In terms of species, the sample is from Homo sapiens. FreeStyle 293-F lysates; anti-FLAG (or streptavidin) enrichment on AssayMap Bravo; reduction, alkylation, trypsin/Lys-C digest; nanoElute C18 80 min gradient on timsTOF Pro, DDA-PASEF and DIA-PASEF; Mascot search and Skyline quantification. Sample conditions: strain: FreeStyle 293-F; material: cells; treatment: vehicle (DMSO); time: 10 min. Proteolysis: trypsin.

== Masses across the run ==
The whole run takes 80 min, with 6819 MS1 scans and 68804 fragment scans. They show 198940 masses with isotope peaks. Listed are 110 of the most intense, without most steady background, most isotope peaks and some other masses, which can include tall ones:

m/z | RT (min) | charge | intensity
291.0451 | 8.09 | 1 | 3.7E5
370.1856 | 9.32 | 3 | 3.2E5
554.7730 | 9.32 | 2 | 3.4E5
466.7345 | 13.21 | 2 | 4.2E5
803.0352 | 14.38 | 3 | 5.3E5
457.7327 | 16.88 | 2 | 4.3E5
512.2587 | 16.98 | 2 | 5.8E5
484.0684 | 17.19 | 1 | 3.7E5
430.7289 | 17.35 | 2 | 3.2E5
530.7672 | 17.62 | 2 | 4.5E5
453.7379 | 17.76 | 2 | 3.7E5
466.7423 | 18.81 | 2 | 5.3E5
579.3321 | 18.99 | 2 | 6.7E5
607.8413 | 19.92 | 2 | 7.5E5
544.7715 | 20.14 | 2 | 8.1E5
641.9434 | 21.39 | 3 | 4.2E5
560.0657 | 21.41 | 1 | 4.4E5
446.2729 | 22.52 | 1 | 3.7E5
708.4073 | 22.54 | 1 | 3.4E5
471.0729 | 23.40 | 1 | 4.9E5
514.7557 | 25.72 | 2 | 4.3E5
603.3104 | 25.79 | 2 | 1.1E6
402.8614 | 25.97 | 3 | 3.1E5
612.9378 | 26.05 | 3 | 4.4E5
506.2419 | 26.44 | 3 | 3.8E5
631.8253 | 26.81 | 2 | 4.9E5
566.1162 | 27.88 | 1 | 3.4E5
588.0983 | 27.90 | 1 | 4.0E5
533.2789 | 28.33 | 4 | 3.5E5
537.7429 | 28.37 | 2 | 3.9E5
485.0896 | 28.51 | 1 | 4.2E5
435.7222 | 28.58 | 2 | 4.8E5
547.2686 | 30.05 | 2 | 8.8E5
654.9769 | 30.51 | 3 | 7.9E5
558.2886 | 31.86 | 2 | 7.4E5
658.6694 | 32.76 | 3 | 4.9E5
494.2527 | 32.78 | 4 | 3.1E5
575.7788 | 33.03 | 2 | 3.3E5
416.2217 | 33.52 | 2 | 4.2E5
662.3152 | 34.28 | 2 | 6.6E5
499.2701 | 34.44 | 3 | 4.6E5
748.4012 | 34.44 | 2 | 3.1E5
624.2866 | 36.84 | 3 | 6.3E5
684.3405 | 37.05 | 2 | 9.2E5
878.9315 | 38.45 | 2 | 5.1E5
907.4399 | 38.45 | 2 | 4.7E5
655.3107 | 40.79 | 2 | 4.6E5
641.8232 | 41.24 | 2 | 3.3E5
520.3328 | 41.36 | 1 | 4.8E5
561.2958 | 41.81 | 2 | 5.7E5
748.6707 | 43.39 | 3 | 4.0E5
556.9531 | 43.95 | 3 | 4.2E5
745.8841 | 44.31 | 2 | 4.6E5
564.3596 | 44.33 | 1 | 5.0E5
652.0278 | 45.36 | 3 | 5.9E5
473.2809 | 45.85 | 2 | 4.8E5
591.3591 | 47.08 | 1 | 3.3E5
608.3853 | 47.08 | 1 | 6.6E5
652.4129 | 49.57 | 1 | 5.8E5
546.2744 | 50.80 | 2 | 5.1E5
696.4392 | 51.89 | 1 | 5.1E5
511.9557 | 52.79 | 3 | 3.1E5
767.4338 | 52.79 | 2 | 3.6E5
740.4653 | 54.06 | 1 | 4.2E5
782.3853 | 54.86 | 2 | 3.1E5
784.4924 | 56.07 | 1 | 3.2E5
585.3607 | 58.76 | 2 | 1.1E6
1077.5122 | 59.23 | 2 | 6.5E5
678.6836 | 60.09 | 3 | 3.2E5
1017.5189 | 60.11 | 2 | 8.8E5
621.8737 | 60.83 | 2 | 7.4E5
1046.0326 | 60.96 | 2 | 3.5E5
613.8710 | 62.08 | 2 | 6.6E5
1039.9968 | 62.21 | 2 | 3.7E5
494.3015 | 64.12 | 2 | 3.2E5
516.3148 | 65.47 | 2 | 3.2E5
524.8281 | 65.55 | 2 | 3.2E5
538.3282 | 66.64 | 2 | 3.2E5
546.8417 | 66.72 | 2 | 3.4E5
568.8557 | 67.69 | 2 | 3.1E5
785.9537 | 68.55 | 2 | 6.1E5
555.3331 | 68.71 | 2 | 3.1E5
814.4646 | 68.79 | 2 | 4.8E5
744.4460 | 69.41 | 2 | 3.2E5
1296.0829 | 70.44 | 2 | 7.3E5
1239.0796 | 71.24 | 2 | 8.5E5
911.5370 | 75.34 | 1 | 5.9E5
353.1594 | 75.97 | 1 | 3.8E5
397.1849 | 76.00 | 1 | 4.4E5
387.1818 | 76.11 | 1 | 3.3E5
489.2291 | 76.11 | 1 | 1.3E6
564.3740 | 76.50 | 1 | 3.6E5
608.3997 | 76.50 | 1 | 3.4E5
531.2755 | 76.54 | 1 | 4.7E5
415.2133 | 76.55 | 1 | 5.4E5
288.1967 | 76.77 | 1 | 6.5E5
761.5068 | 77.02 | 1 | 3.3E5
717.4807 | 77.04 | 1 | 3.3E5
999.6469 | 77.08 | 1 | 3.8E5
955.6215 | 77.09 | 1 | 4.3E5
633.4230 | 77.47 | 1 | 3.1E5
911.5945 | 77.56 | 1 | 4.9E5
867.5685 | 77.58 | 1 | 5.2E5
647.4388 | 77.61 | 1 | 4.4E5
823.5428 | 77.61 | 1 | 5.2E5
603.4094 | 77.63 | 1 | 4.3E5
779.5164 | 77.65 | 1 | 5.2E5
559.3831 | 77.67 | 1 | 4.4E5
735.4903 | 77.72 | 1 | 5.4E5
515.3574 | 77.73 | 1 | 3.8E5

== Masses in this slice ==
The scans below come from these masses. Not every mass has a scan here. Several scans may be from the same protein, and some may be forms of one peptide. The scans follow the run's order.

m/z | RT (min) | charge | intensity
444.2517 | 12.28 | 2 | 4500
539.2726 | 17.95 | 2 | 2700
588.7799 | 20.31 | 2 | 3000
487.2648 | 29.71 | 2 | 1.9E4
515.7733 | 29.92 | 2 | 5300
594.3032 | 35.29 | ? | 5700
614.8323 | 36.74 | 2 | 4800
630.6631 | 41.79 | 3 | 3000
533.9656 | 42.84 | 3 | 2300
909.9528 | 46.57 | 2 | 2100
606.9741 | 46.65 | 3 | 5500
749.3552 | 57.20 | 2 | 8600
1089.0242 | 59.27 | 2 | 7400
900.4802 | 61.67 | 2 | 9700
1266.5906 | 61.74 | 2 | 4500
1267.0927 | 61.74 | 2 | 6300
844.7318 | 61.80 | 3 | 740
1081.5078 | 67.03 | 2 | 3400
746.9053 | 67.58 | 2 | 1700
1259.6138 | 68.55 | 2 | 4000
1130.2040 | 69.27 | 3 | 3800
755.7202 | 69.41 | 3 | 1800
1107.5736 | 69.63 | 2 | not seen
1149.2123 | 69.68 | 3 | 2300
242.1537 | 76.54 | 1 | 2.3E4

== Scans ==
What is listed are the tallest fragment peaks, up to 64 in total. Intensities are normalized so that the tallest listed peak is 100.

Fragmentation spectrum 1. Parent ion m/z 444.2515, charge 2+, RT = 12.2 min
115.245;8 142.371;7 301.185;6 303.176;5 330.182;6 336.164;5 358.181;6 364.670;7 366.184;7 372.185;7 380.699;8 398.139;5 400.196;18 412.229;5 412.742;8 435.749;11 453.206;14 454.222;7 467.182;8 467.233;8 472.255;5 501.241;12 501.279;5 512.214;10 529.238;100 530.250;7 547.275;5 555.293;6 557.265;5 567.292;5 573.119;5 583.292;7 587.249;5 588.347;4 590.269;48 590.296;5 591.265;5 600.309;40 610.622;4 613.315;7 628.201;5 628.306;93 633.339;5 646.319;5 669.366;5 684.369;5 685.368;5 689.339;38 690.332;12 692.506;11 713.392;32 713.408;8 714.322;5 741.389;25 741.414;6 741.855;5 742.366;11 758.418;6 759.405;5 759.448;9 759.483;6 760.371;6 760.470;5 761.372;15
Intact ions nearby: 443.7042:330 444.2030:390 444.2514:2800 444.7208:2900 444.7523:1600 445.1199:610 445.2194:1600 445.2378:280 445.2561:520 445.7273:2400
Sequence: (+57.02)-ARDEVIK - 0.70; else ARD(+57.02)EVIK - 0.05
Same sequence; the site is what is uncertain.
Fragment ions, assuming the first:
b3	400.196
a4	501.241
b4-17	512.214
b4	529.238
a5	600.309
b5	628.306
a6	713.392
b6	741.389
y6	759.448

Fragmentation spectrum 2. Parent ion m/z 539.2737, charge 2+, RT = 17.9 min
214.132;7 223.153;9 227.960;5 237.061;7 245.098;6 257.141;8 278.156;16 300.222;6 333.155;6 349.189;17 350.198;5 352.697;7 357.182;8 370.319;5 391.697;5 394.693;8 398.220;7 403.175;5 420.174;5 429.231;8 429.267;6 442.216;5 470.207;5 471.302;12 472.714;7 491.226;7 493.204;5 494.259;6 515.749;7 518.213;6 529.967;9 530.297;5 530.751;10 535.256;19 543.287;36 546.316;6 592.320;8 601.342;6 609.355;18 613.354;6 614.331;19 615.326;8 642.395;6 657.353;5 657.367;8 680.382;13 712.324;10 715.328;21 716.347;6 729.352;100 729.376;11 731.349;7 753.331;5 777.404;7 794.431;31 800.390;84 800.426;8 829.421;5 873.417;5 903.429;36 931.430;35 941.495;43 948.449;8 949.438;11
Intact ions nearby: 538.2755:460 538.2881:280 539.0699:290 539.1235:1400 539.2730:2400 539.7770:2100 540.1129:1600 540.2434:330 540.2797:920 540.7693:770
Sequence: (+57.02)-RLTDADAMK - 0.70; else RLTD(+57.02)ADAMK - 0.05
Same sequence; the site is what is uncertain.
Fragment ions, assuming the first:
b1	214.132
y2	278.156
y3	349.189
b7-18^2	391.697
parent-17^2	530.751
y5	535.256
b4	543.287
b5	614.331
b6-17	712.324
b6	729.352
b7	800.390
b8	931.430

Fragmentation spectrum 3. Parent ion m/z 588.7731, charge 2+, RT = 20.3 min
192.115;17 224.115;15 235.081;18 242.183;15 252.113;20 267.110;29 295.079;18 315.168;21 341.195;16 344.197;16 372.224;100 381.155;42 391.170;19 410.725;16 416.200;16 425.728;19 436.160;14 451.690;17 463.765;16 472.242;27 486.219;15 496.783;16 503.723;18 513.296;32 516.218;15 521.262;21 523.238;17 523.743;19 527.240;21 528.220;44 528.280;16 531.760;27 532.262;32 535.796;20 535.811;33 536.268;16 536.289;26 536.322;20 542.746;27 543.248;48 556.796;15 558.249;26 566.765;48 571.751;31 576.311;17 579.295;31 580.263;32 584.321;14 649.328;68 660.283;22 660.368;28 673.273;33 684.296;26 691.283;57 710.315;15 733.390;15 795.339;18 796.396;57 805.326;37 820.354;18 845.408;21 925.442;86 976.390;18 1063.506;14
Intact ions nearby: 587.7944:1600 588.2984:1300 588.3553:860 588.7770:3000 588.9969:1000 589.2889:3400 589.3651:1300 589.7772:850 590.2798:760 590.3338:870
Sequence: (+57.02)-GHEFYNPQK - 0.80; else GH(+57.02)EFYNPQK - 0.05
Same sequence; the site is what is uncertain.
Fragment ions, assuming the first:
a2	224.115
b2	252.113
y3	372.224
b3	381.155
b7^2	451.690
y8-17^2	523.238
y8-17^2 13C	523.743
b4	528.220
y8^2	531.760
y8^2 13C	532.262
parent-17^2	580.263
y5	649.328
b5-18	673.273
b5	691.283
y6	796.396
b6	805.326
y7	925.442

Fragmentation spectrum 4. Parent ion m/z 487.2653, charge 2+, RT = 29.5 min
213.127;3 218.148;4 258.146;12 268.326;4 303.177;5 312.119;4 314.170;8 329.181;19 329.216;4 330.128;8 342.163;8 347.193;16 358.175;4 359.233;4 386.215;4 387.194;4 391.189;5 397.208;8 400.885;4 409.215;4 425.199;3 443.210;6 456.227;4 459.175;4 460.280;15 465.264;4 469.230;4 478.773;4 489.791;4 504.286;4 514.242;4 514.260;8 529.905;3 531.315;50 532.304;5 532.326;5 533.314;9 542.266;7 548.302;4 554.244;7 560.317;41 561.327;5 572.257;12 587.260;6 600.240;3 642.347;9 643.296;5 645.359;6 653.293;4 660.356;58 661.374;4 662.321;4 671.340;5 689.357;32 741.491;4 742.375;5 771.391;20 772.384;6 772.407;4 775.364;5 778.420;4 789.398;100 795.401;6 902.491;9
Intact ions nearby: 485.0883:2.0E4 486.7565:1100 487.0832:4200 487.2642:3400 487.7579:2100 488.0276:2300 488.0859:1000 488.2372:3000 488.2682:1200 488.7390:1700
Sequence: ALEEALEAK - 0.99
Fragment ions:
y2	218.148
int(EEA-18)	312.119
b3	314.170
y3-18	329.181
int(EEA)	330.128
y3	347.193
b4-18	425.199
b4	443.210
y4	460.280
b5	514.242
y5	531.315
y6-18	642.347
y6	660.356
y7-18	771.391
y7-17	772.384
y7	789.398
y8	902.491

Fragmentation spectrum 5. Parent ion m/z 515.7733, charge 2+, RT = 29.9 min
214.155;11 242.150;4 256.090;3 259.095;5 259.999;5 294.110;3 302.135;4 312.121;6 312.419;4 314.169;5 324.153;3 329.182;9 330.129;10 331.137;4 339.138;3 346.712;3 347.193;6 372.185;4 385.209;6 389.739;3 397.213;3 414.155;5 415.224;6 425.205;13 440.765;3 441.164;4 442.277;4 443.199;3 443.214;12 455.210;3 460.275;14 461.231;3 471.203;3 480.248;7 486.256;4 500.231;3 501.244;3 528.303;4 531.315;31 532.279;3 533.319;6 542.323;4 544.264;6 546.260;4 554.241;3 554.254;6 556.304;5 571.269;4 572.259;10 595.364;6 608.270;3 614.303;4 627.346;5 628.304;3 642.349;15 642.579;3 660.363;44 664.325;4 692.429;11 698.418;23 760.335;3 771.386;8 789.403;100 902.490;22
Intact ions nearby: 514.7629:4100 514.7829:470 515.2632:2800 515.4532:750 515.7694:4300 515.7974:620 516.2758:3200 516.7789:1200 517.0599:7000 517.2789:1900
Against scan 4, this peptide measures about 57.02 Da heavier. The peaks in common include scan 4's y3, y4, y5, y6, y7 and y8. Moved by the same mass: that scan's b4 to 500.231, b5 to 571.269.
Sequence: (+57.02)-ALEEALEAK - 0.70
Fragment ions:
a2	214.155
b2	242.150
int(EE)	259.095
int(EEA-18)	312.121
int(EAL)	314.169
y3-18	329.182
int(EEA)	330.129
y3	347.193
int(ALEA)	385.209
int(LEEA)	443.214
y4	460.275
b4	500.231
y5	531.315
b5	571.269
y6-18	642.349
y6	660.363
y7-18	771.386
y7	789.403
y8	902.490

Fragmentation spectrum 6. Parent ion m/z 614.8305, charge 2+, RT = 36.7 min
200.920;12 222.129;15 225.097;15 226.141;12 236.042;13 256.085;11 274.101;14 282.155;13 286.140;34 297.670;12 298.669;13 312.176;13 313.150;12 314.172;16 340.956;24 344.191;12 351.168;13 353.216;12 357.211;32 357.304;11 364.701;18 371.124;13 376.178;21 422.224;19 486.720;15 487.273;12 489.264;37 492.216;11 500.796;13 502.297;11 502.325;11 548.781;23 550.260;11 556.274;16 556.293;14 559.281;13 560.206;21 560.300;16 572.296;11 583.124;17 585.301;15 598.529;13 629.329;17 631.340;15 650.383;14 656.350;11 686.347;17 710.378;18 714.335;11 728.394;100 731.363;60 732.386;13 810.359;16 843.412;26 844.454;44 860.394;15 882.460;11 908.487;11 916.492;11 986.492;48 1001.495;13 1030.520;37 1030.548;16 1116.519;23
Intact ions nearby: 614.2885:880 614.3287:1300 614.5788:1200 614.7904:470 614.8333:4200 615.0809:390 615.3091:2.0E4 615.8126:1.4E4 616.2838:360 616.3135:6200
Sequence: VVDALGNAID(+57.02)GK - 0.70
Fragment ions:
int(VDA)	286.140
b3	314.172
y3	376.178
y4	489.264
y11-18^2	556.293
y5	560.300
y7-17	714.335
y7	731.363
y8	844.454
y10	1030.520

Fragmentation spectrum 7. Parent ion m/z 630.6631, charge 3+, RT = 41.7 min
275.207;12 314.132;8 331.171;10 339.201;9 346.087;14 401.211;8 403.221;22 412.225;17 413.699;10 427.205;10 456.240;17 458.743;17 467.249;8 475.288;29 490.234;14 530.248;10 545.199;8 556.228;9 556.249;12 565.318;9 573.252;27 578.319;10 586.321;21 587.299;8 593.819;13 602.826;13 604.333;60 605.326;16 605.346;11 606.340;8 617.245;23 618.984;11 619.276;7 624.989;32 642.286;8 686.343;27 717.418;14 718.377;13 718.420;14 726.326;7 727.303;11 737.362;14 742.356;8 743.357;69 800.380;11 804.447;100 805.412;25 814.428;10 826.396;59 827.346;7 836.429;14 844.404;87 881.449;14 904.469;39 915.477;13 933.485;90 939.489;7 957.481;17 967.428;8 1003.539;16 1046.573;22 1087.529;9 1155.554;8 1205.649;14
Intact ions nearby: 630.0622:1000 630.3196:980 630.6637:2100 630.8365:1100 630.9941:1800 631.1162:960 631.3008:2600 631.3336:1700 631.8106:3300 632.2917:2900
Sequence: KVDDDLGTIESLEEAKK - 0.99
Fragment ions:
y2	275.207
int(DDD)	346.087
b8-18^2	413.699
y8-17^2	458.743
y8^2	467.249
y4	475.288
b5-17	556.228
y10-18^2	565.318
b5	573.252
y5-18	586.321
y5-17	587.299
y11-18^2	593.819
y11^2	602.826
y5	604.333
parent-17^3	624.989
b6	686.343
y6	717.418
b7-17	726.326
b7	743.357
y7	804.447
b8-18	826.396
b8	844.404
y16^2	881.449
y8-18	915.477
y8	933.485
b9-18	939.489
b9	957.481
y9	1046.573
b11-18	1155.554

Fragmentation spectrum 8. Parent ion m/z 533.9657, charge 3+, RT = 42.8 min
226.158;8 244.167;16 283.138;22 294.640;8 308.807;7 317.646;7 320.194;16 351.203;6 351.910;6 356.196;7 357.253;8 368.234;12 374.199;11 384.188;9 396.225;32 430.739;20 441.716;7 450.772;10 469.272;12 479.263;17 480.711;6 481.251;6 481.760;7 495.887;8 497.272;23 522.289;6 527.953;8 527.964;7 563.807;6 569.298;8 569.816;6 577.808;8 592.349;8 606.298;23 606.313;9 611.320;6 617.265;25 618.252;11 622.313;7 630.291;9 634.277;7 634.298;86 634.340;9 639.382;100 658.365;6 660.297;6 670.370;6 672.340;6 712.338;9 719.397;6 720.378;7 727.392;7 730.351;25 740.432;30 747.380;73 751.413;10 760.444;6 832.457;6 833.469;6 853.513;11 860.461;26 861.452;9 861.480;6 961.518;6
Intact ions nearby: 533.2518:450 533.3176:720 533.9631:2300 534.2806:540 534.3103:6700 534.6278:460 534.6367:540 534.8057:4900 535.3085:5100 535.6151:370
Sequence: (+57.02)-QRYEILTPNAIPK - 0.70; else QRYE(+57.02)ILTPNAIPK - 0.05
Same sequence; the site is what is uncertain.
Fragment ions, assuming the first:
y2	244.167
int(PNA)	283.138
b4^2	317.646
y6^2	320.194
y3	357.253
b5^2	374.199
int(TPNA)	384.188
int(PNAI)	396.225
b6^2	430.739
b7^2	481.251
parent-18^3	527.964
b9-18^2	577.808
a4	606.298
b4-17	617.265
b4	634.298
y6	639.382
b12^2	727.392
b5-17	730.351
y7	740.432
b5	747.380
y8	853.513
b6	860.461
b7	961.518

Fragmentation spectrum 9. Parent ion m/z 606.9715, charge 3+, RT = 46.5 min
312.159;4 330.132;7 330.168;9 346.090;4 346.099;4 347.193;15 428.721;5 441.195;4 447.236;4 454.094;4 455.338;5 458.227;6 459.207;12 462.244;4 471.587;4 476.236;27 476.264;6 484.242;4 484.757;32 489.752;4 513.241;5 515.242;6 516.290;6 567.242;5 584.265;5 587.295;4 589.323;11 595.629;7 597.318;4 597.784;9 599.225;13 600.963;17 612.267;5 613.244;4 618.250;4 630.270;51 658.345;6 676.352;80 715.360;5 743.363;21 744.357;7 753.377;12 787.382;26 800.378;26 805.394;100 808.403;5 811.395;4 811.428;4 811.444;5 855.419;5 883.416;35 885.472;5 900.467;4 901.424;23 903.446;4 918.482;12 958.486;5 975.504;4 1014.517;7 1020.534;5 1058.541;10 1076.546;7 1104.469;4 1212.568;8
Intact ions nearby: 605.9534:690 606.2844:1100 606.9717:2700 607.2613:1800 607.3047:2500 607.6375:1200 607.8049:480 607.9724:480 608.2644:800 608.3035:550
Sequence: (+57.02)-KVDDDLGTIESLEEAK - 0.55; else KVD(+57.02)DDLGTIESLEEAK - 0.05; else KVDD(+57.02)DLGTIESLEEAK - 0.05
Same sequence; the site is what is uncertain.
Fragment ions, assuming the first:
int(VDD)	330.132
y3-17	330.168
int(DDD)	346.090
y3	347.193
y4-18	458.227
y4-17	459.207
y4	476.236
b4	515.242
y5	589.323
parent-18^3	600.963
b5-18	612.267
b5-17	613.244
b5	630.270
y6-18	658.345
y6	676.352
a6	715.360
b6	743.363
y7-18	787.382
b7	800.378
y7	805.394
y15-18^2	808.403
b8-18	883.416
y8-18	900.467
b8	901.424
y8	918.482
b9	1014.517
y10-18	1058.541
y10	1076.546
b11-18	1212.568

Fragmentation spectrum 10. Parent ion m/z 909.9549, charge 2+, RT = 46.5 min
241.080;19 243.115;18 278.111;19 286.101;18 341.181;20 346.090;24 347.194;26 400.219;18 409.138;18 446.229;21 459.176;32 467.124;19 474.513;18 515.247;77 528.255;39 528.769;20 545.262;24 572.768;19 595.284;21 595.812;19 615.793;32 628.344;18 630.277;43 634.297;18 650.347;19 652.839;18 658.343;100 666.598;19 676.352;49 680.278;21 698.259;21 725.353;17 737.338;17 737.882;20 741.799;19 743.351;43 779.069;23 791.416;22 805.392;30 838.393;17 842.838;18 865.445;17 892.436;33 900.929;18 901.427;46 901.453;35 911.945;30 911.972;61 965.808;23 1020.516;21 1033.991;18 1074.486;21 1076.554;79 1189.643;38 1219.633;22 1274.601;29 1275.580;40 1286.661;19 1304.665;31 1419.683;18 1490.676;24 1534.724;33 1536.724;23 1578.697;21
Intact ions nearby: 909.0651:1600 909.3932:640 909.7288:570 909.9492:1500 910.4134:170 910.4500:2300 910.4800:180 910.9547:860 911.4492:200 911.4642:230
Sequence: (+57.02)-KVDDDLGTIESLEEAK - 0.70
Fragment ions:
int(DDD)	346.090
y3	347.194
b3	400.219
int(DDDL)	459.176
b4	515.247
b11^2	615.793
b5	630.277
y12^2	652.839
y6-18	658.343
y6	676.352
b6-18	725.353
b6	743.351
y7	805.392
parent-18^2	900.929
b8	901.427
y8-17	901.453
y10	1076.554
y11	1189.643
y12-18	1286.661
y12	1304.665
y13	1419.683
y14	1534.724

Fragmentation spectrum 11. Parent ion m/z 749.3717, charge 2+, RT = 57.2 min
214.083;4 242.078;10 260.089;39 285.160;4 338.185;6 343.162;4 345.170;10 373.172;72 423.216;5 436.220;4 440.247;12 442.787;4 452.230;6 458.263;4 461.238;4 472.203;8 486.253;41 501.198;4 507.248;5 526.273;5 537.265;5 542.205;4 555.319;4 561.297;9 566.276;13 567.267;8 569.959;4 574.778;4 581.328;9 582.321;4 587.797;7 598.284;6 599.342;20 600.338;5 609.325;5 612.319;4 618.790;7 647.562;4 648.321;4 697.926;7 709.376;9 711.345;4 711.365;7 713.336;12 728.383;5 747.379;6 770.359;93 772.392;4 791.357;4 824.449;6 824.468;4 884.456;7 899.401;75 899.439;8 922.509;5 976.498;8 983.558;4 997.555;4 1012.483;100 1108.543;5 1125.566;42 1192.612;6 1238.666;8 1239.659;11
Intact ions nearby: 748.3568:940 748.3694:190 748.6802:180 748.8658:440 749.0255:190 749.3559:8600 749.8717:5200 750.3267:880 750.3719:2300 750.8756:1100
Sequence: (+57.02)-SDLLLEGFNNYR - 0.70
Fragment ions:
b2-18	242.078
b2	260.089
y2	338.185
b3	373.172
y3	452.230
a4	458.263
b4	486.253
y4	566.276
b5-18	581.328
b5	599.342
y5	713.336
b6	728.383
y6	770.359
y7	899.401
y8	1012.483
y9-17	1108.543
y9	1125.566
y10	1238.666
y10 13C	1239.659

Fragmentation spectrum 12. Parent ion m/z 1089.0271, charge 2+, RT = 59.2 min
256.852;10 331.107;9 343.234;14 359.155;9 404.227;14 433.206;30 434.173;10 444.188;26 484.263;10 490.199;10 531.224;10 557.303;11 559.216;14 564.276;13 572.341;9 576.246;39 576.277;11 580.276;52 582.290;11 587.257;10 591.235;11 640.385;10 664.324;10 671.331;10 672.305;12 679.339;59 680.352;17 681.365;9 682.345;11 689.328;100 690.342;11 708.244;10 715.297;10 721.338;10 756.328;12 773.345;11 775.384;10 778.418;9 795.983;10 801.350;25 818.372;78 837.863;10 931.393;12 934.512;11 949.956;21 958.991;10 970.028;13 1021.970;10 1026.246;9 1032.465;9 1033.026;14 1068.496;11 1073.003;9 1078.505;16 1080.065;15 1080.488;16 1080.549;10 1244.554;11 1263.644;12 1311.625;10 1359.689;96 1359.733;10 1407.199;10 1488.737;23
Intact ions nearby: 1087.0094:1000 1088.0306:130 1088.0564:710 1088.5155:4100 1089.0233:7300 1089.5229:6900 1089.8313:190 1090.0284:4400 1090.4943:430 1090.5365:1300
Sequence: (+57.02)-GM(+15.99)SLNLEPDNVGVVVFGNDK - 0.30
Fragment ions:
b3-18	331.107
y3-17	359.155
y4	433.206
b4-18	444.188
b5-17	559.216
b5	576.246
y5	580.276
int(PDNVGV)	582.290
b6-18	671.331
b6-17	672.305
y6	679.339
y13^2	680.352
b6	689.328
y7	778.418
b7-17	801.350
b7	818.372
y9	934.512
y13	1359.689
y14	1488.737

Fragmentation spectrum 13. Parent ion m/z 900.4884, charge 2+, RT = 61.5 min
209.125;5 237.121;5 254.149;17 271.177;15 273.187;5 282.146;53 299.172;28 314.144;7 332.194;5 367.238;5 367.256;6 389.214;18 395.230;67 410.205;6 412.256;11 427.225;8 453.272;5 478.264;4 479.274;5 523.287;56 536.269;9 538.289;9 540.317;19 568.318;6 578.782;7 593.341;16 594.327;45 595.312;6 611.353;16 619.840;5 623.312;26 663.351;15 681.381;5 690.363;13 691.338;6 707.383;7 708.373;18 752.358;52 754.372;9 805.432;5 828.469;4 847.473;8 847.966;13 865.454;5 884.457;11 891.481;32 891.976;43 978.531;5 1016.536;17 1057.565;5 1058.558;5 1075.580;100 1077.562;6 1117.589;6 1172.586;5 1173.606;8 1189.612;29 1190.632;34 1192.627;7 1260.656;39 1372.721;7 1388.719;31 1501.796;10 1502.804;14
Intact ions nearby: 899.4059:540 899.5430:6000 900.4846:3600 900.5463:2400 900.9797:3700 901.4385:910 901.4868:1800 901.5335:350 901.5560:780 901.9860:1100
Sequence: no confident match

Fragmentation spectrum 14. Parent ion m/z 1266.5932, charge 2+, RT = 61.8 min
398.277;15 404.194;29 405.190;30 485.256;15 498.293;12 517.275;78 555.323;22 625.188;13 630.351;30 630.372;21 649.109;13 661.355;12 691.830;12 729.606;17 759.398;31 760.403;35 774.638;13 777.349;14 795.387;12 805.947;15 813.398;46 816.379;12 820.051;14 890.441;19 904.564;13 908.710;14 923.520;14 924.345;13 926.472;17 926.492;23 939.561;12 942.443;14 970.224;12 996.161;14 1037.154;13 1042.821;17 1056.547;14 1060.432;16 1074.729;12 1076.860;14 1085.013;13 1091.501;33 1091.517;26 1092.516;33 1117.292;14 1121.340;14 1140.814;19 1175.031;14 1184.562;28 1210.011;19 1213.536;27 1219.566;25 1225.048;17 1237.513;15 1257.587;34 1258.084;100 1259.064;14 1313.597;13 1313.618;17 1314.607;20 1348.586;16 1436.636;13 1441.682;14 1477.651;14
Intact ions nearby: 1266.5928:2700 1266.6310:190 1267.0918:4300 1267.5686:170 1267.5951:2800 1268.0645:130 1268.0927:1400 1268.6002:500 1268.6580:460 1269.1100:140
Sequence: IAQLEEELEEEQSNMELLNDR - 0.99
Fragment ions:
y3	404.194
y4	517.275
b5	555.323
y5	630.351
y6	759.398
b7-18	795.387
b7	813.398
y7	890.441
b8	926.492
y9	1091.517
y9 13C	1092.516
b10	1184.562
y10	1219.566
parent-18^2	1257.587
parent-17^2	1258.084
b11	1313.618
b12	1441.682
y12	1477.651

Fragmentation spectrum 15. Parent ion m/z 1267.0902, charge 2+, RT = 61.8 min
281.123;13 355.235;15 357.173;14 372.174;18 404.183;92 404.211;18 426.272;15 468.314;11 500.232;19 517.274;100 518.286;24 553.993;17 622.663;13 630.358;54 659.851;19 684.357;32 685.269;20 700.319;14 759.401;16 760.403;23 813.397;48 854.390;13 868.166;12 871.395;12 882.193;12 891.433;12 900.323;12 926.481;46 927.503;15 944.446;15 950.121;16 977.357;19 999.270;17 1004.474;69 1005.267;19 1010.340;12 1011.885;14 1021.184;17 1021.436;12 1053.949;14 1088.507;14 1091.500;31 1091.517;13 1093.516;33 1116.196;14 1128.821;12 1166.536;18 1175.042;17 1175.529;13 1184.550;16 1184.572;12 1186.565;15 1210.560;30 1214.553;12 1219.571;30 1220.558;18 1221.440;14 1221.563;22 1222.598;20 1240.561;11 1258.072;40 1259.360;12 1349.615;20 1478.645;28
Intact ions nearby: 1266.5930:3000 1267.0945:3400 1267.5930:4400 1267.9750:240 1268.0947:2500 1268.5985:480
Relative to scan 14, the neutral mass is about 0.99 Da heavier. Recurring here: scan 14's b7, b8, b10, y4, y5, y6 and y9. Moved by the same mass: scan 14's y10 to 1220.558, y12 to 1478.645.
Sequence: IAQLEEELEEEQ(+0.98)SNMELLNDR - 0.95
Fragment ions:
int(LEE)	372.174
b4	426.272
int(QLEE)	500.232
y4	517.274
y5	630.358
b6	684.357
y6	759.401
b7	813.397
b8	926.481
y9	1091.517
b10	1184.572
y10	1220.558
y10 13C	1221.563
parent-18^2	1258.072
y12	1478.645

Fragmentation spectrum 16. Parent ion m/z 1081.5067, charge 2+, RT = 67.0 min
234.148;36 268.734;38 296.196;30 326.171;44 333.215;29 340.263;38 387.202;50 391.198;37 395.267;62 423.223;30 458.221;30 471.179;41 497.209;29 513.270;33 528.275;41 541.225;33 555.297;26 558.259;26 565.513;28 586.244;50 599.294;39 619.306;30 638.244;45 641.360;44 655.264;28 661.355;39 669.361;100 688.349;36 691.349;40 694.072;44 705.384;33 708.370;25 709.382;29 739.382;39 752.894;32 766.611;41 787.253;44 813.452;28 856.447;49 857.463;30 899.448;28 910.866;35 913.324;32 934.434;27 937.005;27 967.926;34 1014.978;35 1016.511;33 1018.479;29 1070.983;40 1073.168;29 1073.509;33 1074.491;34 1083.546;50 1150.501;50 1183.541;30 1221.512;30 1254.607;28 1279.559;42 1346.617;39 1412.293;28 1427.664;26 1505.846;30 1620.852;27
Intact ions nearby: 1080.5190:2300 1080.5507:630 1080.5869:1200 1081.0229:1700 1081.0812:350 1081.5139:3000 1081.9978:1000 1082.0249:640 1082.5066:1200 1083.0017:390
Sequence: LISVC(+57.02)YFESENDWWVSK - 0.90
Fragment ions:
y2	234.148
b3-18	296.196
y3	333.215
b4-18	395.267
b5-18	555.297
y5-17	688.349
y5	705.384
y7	934.434
y9	1150.501
y10	1279.559

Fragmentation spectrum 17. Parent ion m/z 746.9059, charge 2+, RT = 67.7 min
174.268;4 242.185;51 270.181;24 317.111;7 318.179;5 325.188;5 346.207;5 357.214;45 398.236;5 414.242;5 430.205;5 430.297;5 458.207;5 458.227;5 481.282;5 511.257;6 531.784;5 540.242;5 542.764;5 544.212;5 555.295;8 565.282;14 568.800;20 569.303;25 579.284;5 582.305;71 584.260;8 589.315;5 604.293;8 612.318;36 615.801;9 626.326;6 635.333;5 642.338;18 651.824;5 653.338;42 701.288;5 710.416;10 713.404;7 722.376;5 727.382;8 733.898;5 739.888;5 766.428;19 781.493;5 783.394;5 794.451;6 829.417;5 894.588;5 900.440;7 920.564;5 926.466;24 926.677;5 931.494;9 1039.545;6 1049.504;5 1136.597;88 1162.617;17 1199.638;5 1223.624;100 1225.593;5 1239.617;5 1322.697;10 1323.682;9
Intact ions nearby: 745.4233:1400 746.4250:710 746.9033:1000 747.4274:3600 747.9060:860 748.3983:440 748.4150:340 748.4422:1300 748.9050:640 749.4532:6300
Sequence: (+57.02)-LVSPLC(+57.02)LAPYFR - 0.85
Fragment ions:
a2	242.185
b2	270.181
b3	357.214
int(SPLC(+57.02))	458.207
int(PLC(+57.02)LA)	555.295
y4-17	565.282
y9^2	568.800
y9^2 13C	569.303
y4	582.305
y10^2	612.318
y5	653.338
b6	727.382
y6	766.428
y7	926.466
y8	1039.545
y9	1136.597
y10	1223.624
y11	1322.697

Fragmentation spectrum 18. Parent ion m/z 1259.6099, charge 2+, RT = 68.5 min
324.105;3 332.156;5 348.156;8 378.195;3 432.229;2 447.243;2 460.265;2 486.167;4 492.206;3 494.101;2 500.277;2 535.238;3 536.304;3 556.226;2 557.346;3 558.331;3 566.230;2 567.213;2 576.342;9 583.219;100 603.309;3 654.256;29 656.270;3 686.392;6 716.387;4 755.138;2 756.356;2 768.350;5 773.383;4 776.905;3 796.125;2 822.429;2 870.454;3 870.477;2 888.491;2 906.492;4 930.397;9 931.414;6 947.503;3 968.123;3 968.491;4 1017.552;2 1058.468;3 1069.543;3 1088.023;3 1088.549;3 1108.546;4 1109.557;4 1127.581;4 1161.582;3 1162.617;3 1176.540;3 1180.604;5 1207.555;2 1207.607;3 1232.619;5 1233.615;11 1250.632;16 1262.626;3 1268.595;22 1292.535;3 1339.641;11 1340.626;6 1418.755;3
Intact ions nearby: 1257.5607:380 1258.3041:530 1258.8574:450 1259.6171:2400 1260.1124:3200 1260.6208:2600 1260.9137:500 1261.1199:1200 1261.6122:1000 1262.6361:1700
Sequence: YTIVVSATASDAAPLQYLAPYSGC(+57.02) - 0.90
Fragment ions:
int(PYS)	348.156
b3	378.195
y4	486.167
b5-18	558.331
b5	576.342
y5	583.219
y6	654.256
int(PLQYLA)	686.392
b7-18	716.387
b9-18	888.491
b9	906.492
y8	930.397
y9	1058.468
b11	1108.546
b11 13C	1109.557
b12-18	1161.582
b13-18	1232.619
b13	1250.632
y11	1268.595
y12	1339.641

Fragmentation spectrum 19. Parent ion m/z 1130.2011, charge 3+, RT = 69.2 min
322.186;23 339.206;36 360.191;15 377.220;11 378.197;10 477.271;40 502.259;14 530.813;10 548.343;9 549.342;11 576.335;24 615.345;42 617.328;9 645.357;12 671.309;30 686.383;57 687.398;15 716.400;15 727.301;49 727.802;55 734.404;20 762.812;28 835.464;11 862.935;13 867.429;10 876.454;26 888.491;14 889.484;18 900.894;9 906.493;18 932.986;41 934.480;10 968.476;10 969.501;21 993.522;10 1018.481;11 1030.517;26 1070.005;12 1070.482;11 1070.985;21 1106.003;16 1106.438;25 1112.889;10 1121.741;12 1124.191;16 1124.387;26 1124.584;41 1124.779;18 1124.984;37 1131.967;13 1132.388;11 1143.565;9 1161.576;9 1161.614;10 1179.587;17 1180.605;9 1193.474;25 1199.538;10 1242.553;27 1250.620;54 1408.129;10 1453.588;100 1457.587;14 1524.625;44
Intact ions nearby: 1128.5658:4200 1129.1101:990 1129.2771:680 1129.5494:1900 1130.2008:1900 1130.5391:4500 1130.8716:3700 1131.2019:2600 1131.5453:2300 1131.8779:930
Relative to scan 18, the neutral mass is about 870.38 Da heavier. Shared peaks include that scan's b3, b5, b9 and b13. Moved by the same mass: that scan's y5 to 1453.588 (y12 here), y6 to 1524.625 (y13 here).
Sequence: YTIVVSATASDAAPLQYLAPYSGC(+57.02)SMGEYFR - 0.99
Fragment ions:
y2	322.186
b3-18	360.191
b3	378.197
b4	477.271
a5	548.343
b5	576.335
int(PLQYL)	615.345
b6-18	645.357
y5	671.309
int(PLQYLA)	686.383
b7-18	716.400
y12^2	727.301
y12^2 13C	727.802
b7	734.404
y13^2	762.812
b8	835.464
b9-18	888.491
y15^2	900.894
b9	906.493
b10	993.522
y18^2	1070.005
y9	1106.438
parent-18^3	1124.191
b12-18	1161.576
b12	1179.587
y10	1193.474
b13	1250.620
y12	1453.588
y13	1524.625

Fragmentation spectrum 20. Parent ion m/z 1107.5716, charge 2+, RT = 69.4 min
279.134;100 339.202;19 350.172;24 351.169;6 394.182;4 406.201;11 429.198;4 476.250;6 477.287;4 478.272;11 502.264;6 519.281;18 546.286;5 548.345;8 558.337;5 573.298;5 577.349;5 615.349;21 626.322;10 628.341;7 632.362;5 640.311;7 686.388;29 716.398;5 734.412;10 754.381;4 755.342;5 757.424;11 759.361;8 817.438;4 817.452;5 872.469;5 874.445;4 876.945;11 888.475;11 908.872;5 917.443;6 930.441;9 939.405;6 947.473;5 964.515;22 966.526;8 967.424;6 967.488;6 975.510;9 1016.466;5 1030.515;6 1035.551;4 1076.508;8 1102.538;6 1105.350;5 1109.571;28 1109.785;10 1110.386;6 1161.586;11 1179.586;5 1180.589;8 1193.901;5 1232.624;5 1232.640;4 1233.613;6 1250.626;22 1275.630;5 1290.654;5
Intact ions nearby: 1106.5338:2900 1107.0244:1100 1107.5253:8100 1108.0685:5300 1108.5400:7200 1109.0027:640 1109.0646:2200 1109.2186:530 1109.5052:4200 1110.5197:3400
Compared with scan 18, the neutral mass is about 304.08 Da lighter. The peaks in common include scan 18's b13. Shifted by that mass: that scan's y5 to 279.134 (y2 here), y6 to 350.172 (y3 here), y8 to 626.322 (y5 here), y9 to 754.381 (y6 here), y11 to 964.515 (y8 here).
Sequence: YTIVVSATASDAAPLQYLAPY - 0.90
Fragment ions:
y2	279.134
int(PLQ)	339.202
y3	350.172
int(QYLA)	476.250
int(PLQY)	502.264
int(PLQYL)	615.349
y5	626.322
int(PLQYLA)	686.388
b7-18	716.398
b7	734.412
y6	754.381
b8-18	817.452
b9-18	888.475
y8	964.515
b10-18	975.510
y9	1035.551
b12-18	1161.586
b12	1179.586
b12 13C	1180.589
b13-18	1232.624
b13	1250.626

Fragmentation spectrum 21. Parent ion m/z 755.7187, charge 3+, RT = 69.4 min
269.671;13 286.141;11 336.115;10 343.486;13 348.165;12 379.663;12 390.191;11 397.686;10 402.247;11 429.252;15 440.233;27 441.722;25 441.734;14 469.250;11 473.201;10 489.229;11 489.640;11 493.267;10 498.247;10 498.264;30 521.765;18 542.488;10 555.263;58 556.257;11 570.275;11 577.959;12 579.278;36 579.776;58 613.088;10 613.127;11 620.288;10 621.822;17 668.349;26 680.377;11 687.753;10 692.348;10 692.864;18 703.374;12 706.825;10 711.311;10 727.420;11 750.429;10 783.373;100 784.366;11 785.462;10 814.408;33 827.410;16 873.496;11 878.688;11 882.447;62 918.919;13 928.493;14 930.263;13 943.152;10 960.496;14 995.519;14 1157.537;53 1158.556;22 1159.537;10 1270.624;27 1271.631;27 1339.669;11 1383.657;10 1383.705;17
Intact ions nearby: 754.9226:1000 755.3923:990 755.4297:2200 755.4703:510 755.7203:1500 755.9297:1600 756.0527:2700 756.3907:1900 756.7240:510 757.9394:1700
Sequence: (+57.02)-NRLQQELDDLTVDLDHQR - 0.15; else NRLQQELD(+57.02)DLTVDLDHQR - 0.05; else NRLQQELDD(+57.02)LTVDLDHQR - 0.05
Same sequence; the site is what is uncertain.
Fragment ions, assuming the first:
y3	440.233
y7^2	441.722
y4	555.263
y5	668.349
b11^2	692.348
y6	783.373
y7	882.447
b11	1383.705

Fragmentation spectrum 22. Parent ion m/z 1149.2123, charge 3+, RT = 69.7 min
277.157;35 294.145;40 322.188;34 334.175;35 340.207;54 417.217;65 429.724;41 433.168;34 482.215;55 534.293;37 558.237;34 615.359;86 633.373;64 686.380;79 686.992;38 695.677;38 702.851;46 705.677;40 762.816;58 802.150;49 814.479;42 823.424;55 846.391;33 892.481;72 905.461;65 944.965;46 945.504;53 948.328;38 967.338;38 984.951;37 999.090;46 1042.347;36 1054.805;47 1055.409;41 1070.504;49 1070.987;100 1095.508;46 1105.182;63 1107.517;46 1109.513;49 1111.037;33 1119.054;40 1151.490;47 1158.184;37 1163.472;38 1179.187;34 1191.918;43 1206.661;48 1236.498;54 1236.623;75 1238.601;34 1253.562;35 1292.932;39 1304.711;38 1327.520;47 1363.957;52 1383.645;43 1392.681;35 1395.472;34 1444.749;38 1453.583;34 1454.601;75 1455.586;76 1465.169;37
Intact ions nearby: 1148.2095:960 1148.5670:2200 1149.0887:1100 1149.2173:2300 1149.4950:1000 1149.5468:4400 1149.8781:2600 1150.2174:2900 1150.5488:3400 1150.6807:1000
Sequence: (+57.02)-YTIVVSATASDAAPLQYLAPYSGC(+57.02)SMGEYFR - 0.40
Fragment ions:
a2	294.145
y2	322.188
b3-18	417.217
b4	534.293
y13^2	762.816
b8	892.481
b9-18	945.504
b12	1236.623
y12	1453.583

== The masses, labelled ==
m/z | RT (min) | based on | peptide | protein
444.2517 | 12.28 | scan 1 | (+57.02)-ARDEVIK (uncertain) | MYH10, if the peptide is right
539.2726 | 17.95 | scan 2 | (+57.02)-RLTDADAMK (uncertain) | ATP5F1A, if the peptide is right
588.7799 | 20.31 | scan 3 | (+57.02)-GHEFYNPQK (site uncertain) | RAE1
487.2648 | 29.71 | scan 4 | ALEEALEAK | MYH10 (or a close relative)
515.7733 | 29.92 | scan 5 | (+57.02)-ALEEALEAK (uncertain) | MYH10 (or a close relative), if the peptide is right
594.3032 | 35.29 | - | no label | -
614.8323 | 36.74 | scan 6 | VVDALGNAID(+57.02)GK (uncertain) | ATP5F1A, if the peptide is right
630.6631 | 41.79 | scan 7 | KVDDDLGTIESLEEAKK | MYH10
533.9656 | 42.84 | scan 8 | (+57.02)-QRYEILTPNAIPK (uncertain) | MYH10 (or a close relative), if the peptide is right
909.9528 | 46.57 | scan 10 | (+57.02)-KVDDDLGTIESLEEAK (uncertain) | MYH10, if the peptide is right
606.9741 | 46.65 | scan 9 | (+57.02)-KVDDDLGTIESLEEAK (uncertain) | MYH10, if the peptide is right
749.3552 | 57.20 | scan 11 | (+57.02)-SDLLLEGFNNYR (uncertain) | MYH10, if the peptide is right
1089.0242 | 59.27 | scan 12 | (+57.02)-GM(+15.99)SLNLEPDNVGVVVFGNDK (only a guess) | ATP5F1A, if the peptide is right
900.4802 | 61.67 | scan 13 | no label | -
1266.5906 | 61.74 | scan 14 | IAQLEEELEEEQSNMELLNDR | MYH10
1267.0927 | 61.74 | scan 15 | IAQLEEELEEEQ(+0.98)SNMELLNDR | MYH10
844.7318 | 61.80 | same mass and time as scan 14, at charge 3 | IAQLEEELEEEQSNMELLNDR | MYH10
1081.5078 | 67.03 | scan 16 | LISVC(+57.02)YFESENDWWVSK | ARPC1A
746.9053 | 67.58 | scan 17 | (+57.02)-LVSPLC(+57.02)LAPYFR | FANCD2
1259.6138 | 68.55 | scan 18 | YTIVVSATASDAAPLQYLAPYSGC(+57.02) | ATP5F1A
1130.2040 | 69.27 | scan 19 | YTIVVSATASDAAPLQYLAPYSGC(+57.02)SMGEYFR | ATP5F1A
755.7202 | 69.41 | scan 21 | (+57.02)-NRLQQELDDLTVDLDHQR (only a guess) | MYH10, if the peptide is right
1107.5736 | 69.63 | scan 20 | YTIVVSATASDAAPLQYLAPY | ATP5F1A
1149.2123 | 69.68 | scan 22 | (+57.02)-YTIVVSATASDAAPLQYLAPYSGC(+57.02)SMGEYFR (only a guess) | ATP5F1A, if the peptide is right
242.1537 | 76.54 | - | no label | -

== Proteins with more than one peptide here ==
- Scans 4, 7, 14 and 15: 3 peptides of Myosin-10 (MYH10, P35580). These scans cover residues 1379-1395, 1491-1499 and 1738-1758 of its 1976 residues. 1 of the peptides could also come from a close relative. Scans 1, 5, 8, 9, 10, 11 and 21 may belong here too.
- Scans 18, 19 and 20: 3 peptides of ATP synthase F(1) complex subunit alpha, mitochondrial (ATP5F1A, P25705). These scans cover residues 271-301 of its 553 residues. Scans 2, 6, 12 and 22 may belong here too.